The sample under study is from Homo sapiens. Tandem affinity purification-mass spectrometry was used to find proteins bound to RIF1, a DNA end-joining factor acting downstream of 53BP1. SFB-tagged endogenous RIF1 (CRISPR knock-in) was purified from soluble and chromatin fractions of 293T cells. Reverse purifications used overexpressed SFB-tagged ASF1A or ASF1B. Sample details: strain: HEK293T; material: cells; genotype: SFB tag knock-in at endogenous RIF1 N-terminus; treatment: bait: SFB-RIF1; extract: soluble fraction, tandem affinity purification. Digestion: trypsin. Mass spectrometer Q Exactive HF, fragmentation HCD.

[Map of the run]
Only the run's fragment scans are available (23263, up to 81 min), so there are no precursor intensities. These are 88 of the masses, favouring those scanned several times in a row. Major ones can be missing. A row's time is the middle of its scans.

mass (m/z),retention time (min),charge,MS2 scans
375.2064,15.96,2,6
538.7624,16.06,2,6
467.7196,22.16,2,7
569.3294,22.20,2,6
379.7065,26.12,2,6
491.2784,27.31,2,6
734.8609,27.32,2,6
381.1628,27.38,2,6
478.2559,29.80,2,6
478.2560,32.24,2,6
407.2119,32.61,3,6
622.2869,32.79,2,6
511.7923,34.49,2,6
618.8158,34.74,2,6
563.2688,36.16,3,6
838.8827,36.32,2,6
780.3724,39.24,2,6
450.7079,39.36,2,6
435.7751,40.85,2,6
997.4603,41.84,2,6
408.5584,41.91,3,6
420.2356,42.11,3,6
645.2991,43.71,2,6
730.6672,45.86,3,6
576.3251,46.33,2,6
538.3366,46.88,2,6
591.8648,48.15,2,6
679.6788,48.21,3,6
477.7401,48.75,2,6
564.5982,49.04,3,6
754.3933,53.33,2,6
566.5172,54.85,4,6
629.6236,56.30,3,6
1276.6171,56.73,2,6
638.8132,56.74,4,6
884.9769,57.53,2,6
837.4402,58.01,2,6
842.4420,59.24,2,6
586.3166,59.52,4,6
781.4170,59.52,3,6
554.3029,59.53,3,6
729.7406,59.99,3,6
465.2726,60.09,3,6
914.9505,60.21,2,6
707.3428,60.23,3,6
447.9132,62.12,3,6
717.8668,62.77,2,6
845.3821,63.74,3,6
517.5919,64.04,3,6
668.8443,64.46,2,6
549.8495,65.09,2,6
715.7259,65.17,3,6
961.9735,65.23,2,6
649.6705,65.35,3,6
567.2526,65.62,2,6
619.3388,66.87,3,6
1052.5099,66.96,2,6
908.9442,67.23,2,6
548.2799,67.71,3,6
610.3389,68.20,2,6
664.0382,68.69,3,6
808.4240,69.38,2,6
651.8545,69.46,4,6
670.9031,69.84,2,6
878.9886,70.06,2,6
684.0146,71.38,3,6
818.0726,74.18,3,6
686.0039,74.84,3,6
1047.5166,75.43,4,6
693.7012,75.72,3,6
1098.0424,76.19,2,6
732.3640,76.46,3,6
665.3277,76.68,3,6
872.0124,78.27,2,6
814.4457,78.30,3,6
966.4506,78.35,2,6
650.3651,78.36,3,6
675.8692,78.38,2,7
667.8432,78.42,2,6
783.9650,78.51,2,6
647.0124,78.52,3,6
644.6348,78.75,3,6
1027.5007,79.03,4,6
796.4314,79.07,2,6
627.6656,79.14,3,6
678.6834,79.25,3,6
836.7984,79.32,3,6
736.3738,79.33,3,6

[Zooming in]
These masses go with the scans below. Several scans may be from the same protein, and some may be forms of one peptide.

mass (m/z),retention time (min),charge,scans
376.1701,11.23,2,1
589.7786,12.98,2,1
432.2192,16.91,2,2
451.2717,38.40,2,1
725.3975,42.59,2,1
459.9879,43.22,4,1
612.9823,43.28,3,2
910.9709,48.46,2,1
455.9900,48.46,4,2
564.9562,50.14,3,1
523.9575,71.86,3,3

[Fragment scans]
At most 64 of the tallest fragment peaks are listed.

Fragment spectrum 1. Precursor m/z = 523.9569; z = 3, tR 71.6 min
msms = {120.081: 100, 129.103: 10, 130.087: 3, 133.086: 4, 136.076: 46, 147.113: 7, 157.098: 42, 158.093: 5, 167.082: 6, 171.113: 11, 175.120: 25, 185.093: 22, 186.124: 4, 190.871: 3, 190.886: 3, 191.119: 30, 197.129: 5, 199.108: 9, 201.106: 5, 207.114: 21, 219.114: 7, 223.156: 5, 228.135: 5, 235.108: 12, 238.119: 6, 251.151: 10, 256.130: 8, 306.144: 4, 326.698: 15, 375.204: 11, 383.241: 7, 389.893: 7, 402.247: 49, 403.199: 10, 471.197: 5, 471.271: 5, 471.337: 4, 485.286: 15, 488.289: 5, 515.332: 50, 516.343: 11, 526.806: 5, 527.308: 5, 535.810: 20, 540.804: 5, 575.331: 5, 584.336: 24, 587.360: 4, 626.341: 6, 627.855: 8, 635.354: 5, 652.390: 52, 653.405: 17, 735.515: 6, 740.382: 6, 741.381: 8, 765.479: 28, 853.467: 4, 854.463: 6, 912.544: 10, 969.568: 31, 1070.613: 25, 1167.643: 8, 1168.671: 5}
Fragment matches: [(175.120, "y1"), (402.247, "y4"), (515.332, "y5"), (652.390, "y6"), (326.698, "y6^2"), (765.479, "y7"), (383.241, "y7^2"), (912.544, "y8"), (969.568, "y9"), (485.286, "y9^2"), (1070.613, "y10"), (535.810, "y10^2"), (584.336, "y11^2"), (627.855, "y12^2"), (219.114, "b2"), (403.199, "b4"), (158.093, "y1-NH3"), (526.806, "y10-H2O^2"), (575.331, "y11-H2O^2"), (191.119, "a2"), (375.204, "a4"), (157.098, "PS-CO internal"), (167.082, "PS-H2O internal"), (171.113, "LG internal"), (185.093, "PS internal"), (199.108, "PT internal"), (223.156, "LH-CO internal"), (228.135, "LGG internal"), (238.119, "APS-H2O internal"), (251.151, "LH internal"), (256.130, "APS internal"), (306.144, "TGF internal"), (120.081, "immonium F"), (527.308, "y10-H2O^2 isotope")]
Likeliest peptide: FAPSPTGFLHLGGLR
Assignment confidence: 99%
From: Nondiscriminating glutamyl-tRNA synthetase EARS2, mitochondrial (EARS2, Q5JPH6)

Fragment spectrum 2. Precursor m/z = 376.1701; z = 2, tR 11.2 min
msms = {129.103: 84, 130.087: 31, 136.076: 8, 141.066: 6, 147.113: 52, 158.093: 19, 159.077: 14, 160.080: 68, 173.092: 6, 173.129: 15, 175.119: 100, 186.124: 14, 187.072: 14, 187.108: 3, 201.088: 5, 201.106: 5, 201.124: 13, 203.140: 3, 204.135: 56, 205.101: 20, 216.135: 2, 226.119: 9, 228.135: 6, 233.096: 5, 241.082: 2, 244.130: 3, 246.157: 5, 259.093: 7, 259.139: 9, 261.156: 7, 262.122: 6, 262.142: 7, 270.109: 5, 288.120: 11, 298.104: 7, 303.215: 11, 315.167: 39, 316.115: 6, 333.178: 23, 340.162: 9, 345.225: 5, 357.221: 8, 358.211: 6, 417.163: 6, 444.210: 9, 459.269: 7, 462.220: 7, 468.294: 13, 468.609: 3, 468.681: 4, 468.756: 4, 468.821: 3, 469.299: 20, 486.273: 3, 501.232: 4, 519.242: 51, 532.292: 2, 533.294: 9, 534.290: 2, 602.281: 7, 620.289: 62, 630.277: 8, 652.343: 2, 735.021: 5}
Fragment matches: [(147.113, "y1"), (204.135, "y2"), (333.178, "y3"), (462.220, "y4"), (519.242, "y5"), (620.289, "y6"), (233.096, "b2"), (129.103, "y1-H2O"), (130.087, "y1-NH3"), (186.124, "y2-H2O"), (187.108, "y2-NH3"), (315.167, "y3-H2O"), (444.210, "y4-H2O"), (501.232, "y5-H2O"), (602.281, "y6-H2O"), (205.101, "a2"), (262.122, "a3"), (270.109, "TGE-H2O internal"), (288.120, "TGE internal"), (298.104, "GEE-H2O internal"), (316.115, "GEE internal"), (417.163, "TGEE internal")]
Likeliest peptide: MTGEEGK
Assignment confidence: 99%
From: Telomere-associated protein RIF1 (RIF1, Q5UIP0)

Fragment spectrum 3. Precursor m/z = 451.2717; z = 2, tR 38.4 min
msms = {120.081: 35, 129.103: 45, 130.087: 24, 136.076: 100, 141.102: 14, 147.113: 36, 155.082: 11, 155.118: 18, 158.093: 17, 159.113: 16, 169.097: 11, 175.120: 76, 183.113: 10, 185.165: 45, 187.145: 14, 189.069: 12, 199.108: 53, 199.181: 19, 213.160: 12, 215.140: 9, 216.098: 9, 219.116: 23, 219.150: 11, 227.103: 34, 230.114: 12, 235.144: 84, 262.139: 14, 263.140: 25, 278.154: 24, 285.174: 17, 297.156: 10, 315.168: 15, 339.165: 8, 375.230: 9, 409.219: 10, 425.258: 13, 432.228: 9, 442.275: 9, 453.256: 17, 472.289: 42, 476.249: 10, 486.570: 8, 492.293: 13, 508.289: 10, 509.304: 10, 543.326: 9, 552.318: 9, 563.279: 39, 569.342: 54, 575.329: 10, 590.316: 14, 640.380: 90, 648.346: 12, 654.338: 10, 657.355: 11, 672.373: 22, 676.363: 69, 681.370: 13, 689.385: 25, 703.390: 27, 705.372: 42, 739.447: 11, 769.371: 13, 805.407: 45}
Fragment matches: [(147.113, "y1"), (262.139, "y2"), (590.316, "y5"), (689.385, "y6"), (213.160, "b2"), (129.103, "y1-H2O"), (130.087, "y1-NH3"), (185.165, "a2")]
Likeliest peptide: LVVTNLDK
Assignment confidence: 90%
From: Nck-associated protein 1 (NCKAP1, Q9Y2A7)
Probable second peptide in the scan: YVAPPSLR/2 at m/z 451.76, with y1 175.120, b2 263.140, y4 472.289, y5 569.342, y6 640.380, y7 739.447

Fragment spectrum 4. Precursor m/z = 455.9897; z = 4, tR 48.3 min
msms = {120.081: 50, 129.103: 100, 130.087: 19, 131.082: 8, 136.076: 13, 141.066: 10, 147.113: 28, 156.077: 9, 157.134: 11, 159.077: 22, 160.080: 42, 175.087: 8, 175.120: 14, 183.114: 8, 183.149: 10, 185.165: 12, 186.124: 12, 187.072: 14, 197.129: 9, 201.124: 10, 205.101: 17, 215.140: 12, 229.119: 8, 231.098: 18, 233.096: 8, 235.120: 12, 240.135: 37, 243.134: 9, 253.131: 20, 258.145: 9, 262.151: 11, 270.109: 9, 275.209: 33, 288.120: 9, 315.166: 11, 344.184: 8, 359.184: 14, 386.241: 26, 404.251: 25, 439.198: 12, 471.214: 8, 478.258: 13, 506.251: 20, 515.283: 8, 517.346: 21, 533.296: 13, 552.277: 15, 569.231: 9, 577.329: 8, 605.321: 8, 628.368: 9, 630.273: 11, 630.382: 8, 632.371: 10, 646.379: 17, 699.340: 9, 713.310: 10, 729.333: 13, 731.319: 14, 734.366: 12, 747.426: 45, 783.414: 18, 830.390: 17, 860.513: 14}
Fragment matches: [(147.113, "y1"), (275.209, "y2"), (404.251, "y3"), (646.379, "y5"), (747.426, "y6"), (860.513, "y7"), (233.096, "b2"), (129.103, "y1-H2O"), (130.087, "y1-NH3"), (386.241, "y3-H2O"), (628.368, "y5-H2O"), (205.101, "a2"), (270.109, "TGE-H2O internal"), (288.120, "TGE internal"), (315.166, "EGK internal"), (344.184, "ITE internal")]
Likeliest peptide: MTGEEGKEVITEIEKK
Assignment confidence: 90%
From: Telomere-associated protein RIF1 (RIF1, Q5UIP0)

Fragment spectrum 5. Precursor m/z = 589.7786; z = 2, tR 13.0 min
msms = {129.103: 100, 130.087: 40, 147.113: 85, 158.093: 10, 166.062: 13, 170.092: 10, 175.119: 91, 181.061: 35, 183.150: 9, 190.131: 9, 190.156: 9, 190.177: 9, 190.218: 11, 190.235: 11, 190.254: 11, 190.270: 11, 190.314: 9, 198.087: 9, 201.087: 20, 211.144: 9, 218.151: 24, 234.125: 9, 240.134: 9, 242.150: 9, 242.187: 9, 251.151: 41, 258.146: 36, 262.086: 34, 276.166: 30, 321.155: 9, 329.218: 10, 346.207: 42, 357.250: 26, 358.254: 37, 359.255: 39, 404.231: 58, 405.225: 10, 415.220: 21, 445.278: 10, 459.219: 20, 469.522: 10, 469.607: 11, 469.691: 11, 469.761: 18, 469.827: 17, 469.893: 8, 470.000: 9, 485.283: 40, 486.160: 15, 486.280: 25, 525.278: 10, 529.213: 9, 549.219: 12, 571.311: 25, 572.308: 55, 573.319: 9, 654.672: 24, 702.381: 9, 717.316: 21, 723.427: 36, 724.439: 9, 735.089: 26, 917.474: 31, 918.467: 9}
Fragment matches: [(147.113, "y1"), (346.207, "y3"), (445.278, "y4"), (702.381, "y6"), (917.474, "y8"), (262.086, "b2"), (129.103, "y1-H2O"), (130.087, "y1-NH3"), (258.146, "y2-NH3"), (198.087, "b2-CH4SO")]
Likeliest peptide: NM(ox)SQEQVAQK
Assignment confidence: 75%
Close rivals: something else (prob. 25%)
From: Nondiscriminating glutamyl-tRNA synthetase EARS2, mitochondrial (EARS2, Q5JPH6), if the peptide is right

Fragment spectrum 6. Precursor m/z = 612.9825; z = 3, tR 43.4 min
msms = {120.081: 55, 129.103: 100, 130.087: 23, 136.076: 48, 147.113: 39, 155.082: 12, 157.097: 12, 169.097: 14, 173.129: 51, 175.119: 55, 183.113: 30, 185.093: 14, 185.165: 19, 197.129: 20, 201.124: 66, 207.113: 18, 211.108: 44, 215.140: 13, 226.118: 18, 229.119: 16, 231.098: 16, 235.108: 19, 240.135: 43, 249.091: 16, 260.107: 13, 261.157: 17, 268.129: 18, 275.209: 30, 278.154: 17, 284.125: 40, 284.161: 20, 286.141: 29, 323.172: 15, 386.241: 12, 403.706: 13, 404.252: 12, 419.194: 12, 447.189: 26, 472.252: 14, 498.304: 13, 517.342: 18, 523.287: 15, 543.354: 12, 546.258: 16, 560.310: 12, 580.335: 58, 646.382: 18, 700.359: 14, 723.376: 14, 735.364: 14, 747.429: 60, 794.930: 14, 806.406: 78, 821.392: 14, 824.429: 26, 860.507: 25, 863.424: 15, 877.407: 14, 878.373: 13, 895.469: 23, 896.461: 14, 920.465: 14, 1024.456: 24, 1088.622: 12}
Relative to scan 4, the neutral mass is about 16.00 Da heavier. Recurring here: that scan's y1, y2, y3, y5, y6 and y7. Shifted by that mass: that scan's b2 to 249.091.
Fragment matches: [(147.113, "y1"), (275.209, "y2"), (404.252, "y3"), (517.342, "y4"), (646.382, "y5"), (747.429, "y6"), (860.507, "y7"), (1088.622, "y9"), (794.930, "y14^2"), (249.091, "b2"), (878.373, "b8"), (129.103, "y1-H2O"), (130.087, "y1-NH3"), (386.241, "y3-H2O"), (185.093, "b2-CH4SO")]
Likeliest peptide: M(ox)TGEEGKEVITEIEKK
Assignment confidence: 99%
From: Telomere-associated protein RIF1 (RIF1, Q5UIP0)

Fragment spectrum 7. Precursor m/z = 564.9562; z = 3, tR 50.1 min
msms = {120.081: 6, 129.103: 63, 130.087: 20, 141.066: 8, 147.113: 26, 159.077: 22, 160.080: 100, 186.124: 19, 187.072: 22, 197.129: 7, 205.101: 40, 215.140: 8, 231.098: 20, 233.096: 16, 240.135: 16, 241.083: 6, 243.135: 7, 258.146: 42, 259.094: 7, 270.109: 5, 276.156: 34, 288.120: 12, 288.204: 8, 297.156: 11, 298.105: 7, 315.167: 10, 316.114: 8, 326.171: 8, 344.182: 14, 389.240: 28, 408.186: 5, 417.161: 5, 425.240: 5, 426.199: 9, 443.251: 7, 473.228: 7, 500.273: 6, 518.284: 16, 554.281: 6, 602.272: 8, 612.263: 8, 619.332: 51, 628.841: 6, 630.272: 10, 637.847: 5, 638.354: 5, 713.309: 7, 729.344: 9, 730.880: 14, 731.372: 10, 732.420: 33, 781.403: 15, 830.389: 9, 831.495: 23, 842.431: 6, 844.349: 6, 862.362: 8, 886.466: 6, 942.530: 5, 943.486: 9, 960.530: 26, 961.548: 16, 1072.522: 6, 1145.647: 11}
Relative to scan 4, the neutral mass is about 128.08 Da lighter. Recurring here: that scan's b2 and y1. Moved by the same mass: scan 4's y5 to 518.284 (y4 here), y6 to 619.332 (y5 here), y7 to 732.420 (y6 here).
Fragment matches: [(147.113, "y1"), (276.156, "y2"), (389.240, "y3"), (518.284, "y4"), (619.332, "y5"), (732.420, "y6"), (960.530, "y8"), (1145.647, "y10"), (637.847, "y11^2"), (730.880, "y13^2"), (781.403, "y14^2"), (233.096, "b2"), (862.362, "b8"), (129.103, "y1-H2O"), (130.087, "y1-NH3"), (258.146, "y2-H2O"), (500.273, "y4-H2O"), (628.841, "y11-H2O^2"), (844.349, "b8-H2O"), (205.101, "a2"), (141.066, "TG-H2O internal"), (159.077, "TG internal"), (186.124, "GK internal"), (187.072, "GE internal"), (197.129, "IT-H2O internal"), (215.140, "IT internal"), (231.098, "TE internal"), (241.083, "EE-H2O internal"), (243.135, "EI internal"), (259.094, "EE internal"), (270.109, "TGE-H2O internal"), (288.120, "TGE internal"), (297.156, "EGK-H2O internal"), (298.105, "GEE-H2O internal"), (315.167, "EGK internal"), (316.114, "GEE internal"), (326.171, "ITE-H2O internal"), (344.182, "ITE internal"), (417.161, "TGEE internal"), (443.251, "EVIT internal"), (473.228, "TEIE internal"), (638.354, "y11^2 isotope")]
Likeliest peptide: MTGEEGKEVITEIEK
Assignment confidence: 90%
From: Telomere-associated protein RIF1 (RIF1, Q5UIP0)

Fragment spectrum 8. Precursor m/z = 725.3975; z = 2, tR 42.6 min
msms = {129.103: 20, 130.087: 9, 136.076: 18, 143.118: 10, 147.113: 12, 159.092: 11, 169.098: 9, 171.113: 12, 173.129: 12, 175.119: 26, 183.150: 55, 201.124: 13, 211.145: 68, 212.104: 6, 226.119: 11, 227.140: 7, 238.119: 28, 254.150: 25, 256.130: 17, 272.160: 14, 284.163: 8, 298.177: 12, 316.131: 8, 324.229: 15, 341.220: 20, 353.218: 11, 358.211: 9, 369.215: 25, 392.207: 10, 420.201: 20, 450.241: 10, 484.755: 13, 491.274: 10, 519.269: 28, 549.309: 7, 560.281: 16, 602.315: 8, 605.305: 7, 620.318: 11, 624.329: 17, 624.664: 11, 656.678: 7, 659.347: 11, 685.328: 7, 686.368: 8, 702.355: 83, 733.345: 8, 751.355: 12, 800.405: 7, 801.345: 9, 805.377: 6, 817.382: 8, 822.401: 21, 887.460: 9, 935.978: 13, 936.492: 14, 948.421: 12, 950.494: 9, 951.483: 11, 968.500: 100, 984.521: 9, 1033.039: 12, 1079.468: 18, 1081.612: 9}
Fragment matches: [(147.113, "y1"), (450.241, "y4"), (549.309, "y5"), (686.368, "y6"), (800.405, "y7"), (968.500, "y9"), (484.755, "y9^2"), (256.130, "b3"), (369.215, "b4"), (129.103, "y1-H2O"), (130.087, "y1-NH3"), (201.124, "y2-NH3"), (950.494, "y9-H2O"), (951.483, "y9-NH3"), (238.119, "b3-H2O"), (341.220, "a4"), (298.177, "SPL internal"), (324.229, "PLL internal"), (420.201, "PANH internal"), (519.269, "PANHV internal"), (620.318, "PANHVT internal")]
Likeliest peptide: ASPLLPANHVTMAK
Assignment confidence: 99%
From: Isoleucine--tRNA ligase, mitochondrial (IARS2, Q9NSE4)

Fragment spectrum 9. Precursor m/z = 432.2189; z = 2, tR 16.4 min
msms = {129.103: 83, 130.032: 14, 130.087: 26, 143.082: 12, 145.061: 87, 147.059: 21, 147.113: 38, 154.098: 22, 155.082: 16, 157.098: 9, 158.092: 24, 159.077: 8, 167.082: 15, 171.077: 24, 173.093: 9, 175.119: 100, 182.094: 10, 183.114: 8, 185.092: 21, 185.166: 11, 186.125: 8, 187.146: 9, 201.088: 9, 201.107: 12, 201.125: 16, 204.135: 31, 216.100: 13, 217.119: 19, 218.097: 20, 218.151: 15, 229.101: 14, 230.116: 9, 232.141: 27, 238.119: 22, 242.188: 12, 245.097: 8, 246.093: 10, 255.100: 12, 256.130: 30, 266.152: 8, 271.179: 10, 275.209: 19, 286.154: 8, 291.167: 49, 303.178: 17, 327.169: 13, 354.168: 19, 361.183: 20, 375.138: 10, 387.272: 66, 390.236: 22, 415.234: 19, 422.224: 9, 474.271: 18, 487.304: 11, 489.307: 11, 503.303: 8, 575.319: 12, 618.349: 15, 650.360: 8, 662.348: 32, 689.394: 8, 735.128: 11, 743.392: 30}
Fragment matches: [(147.113, "y1"), (204.135, "y2"), (291.167, "y3"), (390.236, "y4"), (489.307, "y5"), (618.349, "y6"), (689.394, "y7"), (246.093, "b2"), (375.138, "b3"), (129.103, "y1-H2O"), (130.087, "y1-NH3"), (186.125, "y2-H2O"), (147.059, "a1"), (218.097, "a2")]
Likeliest peptide: C[+71.0371]AEVVSGK
Assignment confidence: 90%
From: Isoleucine--tRNA ligase, mitochondrial (IARS2, Q9NSE4)

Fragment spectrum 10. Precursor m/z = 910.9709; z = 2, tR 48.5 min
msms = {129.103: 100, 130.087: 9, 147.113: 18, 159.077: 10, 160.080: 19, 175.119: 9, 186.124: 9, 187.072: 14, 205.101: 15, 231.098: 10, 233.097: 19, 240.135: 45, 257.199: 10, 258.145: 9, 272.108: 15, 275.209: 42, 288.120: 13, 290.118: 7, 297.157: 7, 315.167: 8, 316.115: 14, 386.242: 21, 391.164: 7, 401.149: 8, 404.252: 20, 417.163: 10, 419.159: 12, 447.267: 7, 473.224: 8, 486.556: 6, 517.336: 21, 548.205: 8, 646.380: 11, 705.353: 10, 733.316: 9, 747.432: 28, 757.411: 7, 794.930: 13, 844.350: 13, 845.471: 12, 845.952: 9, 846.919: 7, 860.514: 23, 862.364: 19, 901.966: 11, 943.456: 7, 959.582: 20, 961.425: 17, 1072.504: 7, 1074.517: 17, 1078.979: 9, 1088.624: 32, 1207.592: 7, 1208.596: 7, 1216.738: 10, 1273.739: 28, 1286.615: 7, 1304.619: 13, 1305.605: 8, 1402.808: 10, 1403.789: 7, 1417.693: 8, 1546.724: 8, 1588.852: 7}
The same neutral mass as scan 4, in a different charge state and at about the same time. The peaks in common include scan 4's b2, y1, y2, y3, y5, y6 and y7.
Fragment matches: [(147.113, "y1"), (275.209, "y2"), (404.252, "y3"), (517.336, "y4"), (646.380, "y5"), (747.432, "y6"), (860.514, "y7"), (959.582, "y8"), (1088.624, "y9"), (1273.739, "y11"), (1588.852, "y14"), (794.930, "y14^2"), (233.097, "b2"), (290.118, "b3"), (419.159, "b4"), (548.205, "b5"), (733.316, "b7"), (862.364, "b8"), (961.425, "b9"), (1074.517, "b10"), (1304.619, "b12"), (1417.693, "b13"), (1546.724, "b14"), (129.103, "y1-H2O"), (130.087, "y1-NH3"), (257.199, "y2-H2O"), (386.242, "y3-H2O"), (757.411, "y13-H2O^2"), (272.108, "b3-H2O"), (401.149, "b4-H2O"), (844.350, "b8-H2O"), (205.101, "a2"), (391.164, "a4"), (901.966, "precursor-H2O^2"), (159.077, "TG internal"), (186.124, "GK internal"), (187.072, "GE internal"), (231.098, "TE internal"), (240.135, "KE-H2O internal"), (258.145, "KE internal"), (288.120, "TGE internal"), (297.157, "EGK-H2O internal"), (315.167, "EGK internal"), (316.115, "GEE internal"), (417.163, "TGEE internal"), (473.224, "TEIE internal")]
Likeliest peptide: MTGEEGKEVITEIEKK
Assignment confidence: 99%
From: Telomere-associated protein RIF1 (RIF1, Q5UIP0)

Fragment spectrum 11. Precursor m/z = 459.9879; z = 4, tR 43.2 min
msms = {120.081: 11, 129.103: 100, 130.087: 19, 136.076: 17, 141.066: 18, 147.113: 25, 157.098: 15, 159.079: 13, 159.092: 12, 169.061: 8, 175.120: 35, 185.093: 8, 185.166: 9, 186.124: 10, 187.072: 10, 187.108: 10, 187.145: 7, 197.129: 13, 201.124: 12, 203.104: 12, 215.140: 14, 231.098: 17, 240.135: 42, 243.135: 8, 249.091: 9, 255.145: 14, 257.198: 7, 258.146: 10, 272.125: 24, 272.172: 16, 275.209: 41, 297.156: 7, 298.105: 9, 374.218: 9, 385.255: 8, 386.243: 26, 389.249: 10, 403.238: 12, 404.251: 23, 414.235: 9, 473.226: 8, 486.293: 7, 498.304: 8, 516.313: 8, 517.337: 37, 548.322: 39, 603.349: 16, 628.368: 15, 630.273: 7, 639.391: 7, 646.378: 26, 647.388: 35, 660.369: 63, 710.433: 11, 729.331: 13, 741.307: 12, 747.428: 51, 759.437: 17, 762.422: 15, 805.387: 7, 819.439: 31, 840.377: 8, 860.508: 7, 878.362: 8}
The same neutral mass as scan 6, in a different charge state and at about the same time. Recurring here: that scan's b8, y1, y2, y3, y4, y5, y6 and y7.
Fragment matches: [(147.113, "y1"), (275.209, "y2"), (404.251, "y3"), (517.337, "y4"), (646.378, "y5"), (747.428, "y6"), (374.218, "y6^2"), (860.508, "y7"), (249.091, "b2"), (878.362, "b8"), (129.103, "y1-H2O"), (130.087, "y1-NH3"), (257.198, "y2-H2O"), (386.243, "y3-H2O"), (628.368, "y5-H2O"), (185.093, "b2-CH4SO"), (414.235, "GKEV internal"), (473.226, "TEIE internal")]
Likeliest peptide: M(ox)TGEEGKEVITEIEKK
Assignment confidence: 99%
From: Telomere-associated protein RIF1 (RIF1, Q5UIP0)

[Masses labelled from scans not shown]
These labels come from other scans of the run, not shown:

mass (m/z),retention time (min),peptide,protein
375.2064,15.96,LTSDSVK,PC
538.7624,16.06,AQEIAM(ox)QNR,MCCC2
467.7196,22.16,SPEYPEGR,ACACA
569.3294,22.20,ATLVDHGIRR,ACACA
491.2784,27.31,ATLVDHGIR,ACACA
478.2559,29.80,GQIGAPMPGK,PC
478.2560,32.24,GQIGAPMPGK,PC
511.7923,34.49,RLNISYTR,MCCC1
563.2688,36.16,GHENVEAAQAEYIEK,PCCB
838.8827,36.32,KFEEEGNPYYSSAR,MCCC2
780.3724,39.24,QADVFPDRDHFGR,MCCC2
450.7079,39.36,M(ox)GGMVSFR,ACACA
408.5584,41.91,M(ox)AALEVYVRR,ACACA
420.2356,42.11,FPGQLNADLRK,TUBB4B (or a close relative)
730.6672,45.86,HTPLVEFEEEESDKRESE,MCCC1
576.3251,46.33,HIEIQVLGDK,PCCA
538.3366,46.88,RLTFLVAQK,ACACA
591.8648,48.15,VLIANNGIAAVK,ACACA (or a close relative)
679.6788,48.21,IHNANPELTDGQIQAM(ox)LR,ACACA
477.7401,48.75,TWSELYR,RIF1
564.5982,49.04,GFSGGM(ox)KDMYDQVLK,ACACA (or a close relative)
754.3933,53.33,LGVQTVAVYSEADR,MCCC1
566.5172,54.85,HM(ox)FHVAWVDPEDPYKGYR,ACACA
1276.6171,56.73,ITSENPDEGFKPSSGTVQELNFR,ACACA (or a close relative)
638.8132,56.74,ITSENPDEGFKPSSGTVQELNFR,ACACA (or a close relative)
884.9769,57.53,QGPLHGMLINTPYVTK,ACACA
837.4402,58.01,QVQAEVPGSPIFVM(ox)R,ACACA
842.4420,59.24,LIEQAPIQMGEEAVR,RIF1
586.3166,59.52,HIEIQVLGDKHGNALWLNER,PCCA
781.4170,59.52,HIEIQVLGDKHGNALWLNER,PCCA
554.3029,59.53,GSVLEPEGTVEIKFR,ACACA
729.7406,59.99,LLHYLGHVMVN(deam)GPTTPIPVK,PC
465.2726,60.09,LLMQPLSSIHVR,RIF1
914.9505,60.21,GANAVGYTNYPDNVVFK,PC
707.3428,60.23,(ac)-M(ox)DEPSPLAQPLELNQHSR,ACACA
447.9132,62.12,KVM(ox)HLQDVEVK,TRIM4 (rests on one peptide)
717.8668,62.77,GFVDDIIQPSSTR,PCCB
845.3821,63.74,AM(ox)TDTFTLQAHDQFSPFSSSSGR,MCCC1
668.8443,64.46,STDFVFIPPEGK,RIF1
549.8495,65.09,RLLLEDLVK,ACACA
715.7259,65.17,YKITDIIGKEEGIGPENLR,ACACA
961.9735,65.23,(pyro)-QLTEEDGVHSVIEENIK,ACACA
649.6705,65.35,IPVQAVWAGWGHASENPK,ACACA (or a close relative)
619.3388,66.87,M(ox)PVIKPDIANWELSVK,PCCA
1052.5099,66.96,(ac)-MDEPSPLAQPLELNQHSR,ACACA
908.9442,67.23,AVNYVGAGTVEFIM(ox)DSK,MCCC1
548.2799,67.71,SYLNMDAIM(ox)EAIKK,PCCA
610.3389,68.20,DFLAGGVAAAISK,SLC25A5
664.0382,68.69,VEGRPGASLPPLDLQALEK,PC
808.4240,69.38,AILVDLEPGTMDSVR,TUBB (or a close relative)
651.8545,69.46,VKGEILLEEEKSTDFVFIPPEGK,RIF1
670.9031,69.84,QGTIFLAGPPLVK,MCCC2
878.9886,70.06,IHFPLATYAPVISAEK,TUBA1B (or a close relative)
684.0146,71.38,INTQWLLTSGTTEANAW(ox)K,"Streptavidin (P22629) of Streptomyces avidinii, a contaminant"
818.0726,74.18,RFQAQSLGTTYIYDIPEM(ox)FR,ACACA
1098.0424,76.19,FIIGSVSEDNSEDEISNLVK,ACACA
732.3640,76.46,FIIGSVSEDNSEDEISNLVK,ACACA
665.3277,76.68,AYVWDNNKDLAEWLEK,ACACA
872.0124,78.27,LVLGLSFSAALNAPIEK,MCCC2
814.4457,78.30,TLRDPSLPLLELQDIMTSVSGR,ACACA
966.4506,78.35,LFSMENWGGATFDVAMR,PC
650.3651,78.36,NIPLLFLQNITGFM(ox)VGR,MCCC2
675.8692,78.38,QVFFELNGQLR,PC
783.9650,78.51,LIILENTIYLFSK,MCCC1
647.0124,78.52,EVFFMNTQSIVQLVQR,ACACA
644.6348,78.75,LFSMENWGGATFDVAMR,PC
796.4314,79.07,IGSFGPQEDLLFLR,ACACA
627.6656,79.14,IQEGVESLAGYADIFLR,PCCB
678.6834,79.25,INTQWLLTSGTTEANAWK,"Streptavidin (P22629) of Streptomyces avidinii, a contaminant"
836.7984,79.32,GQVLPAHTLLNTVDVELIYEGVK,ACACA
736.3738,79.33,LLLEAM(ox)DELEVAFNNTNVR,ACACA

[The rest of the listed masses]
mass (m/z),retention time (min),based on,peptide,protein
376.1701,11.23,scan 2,MTGEEGK,RIF1
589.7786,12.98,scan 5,NM(ox)SQEQVAQK (uncertain),"EARS2, if the peptide is right"
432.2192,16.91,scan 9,C[+71.0371]AEVVSGK,IARS2
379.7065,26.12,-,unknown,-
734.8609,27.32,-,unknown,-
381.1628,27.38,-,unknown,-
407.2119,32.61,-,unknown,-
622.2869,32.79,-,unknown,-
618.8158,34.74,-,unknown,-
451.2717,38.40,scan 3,LVVTNLDK,NCKAP1
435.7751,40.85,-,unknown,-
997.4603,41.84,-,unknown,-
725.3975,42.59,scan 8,ASPLLPANHVTMAK,IARS2
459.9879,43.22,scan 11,M(ox)TGEEGKEVITEIEKK,RIF1
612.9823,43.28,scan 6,M(ox)TGEEGKEVITEIEKK,RIF1
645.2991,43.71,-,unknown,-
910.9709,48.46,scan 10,MTGEEGKEVITEIEKK,RIF1
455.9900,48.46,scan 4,MTGEEGKEVITEIEKK,RIF1
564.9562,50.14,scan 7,MTGEEGKEVITEIEK,RIF1
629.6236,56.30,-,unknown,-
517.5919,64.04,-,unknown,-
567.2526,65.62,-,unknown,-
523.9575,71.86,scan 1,FAPSPTGFLHLGGLR,EARS2
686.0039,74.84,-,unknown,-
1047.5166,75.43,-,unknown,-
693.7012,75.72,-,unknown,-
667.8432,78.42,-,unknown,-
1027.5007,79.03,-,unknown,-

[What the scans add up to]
- Scans 2, 4, 6, 7, 10 and 11: 3 peptides of Telomere-associated protein RIF1 (RIF1, Q5UIP0). These scans cover residues 37-52 of its 2472 residues.
- Scans 8 and 9: 2 peptides of Isoleucine--tRNA ligase, mitochondrial (IARS2, Q9NSE4). These scans cover residues 373-386 and 1005-1012 of its 1012 residues.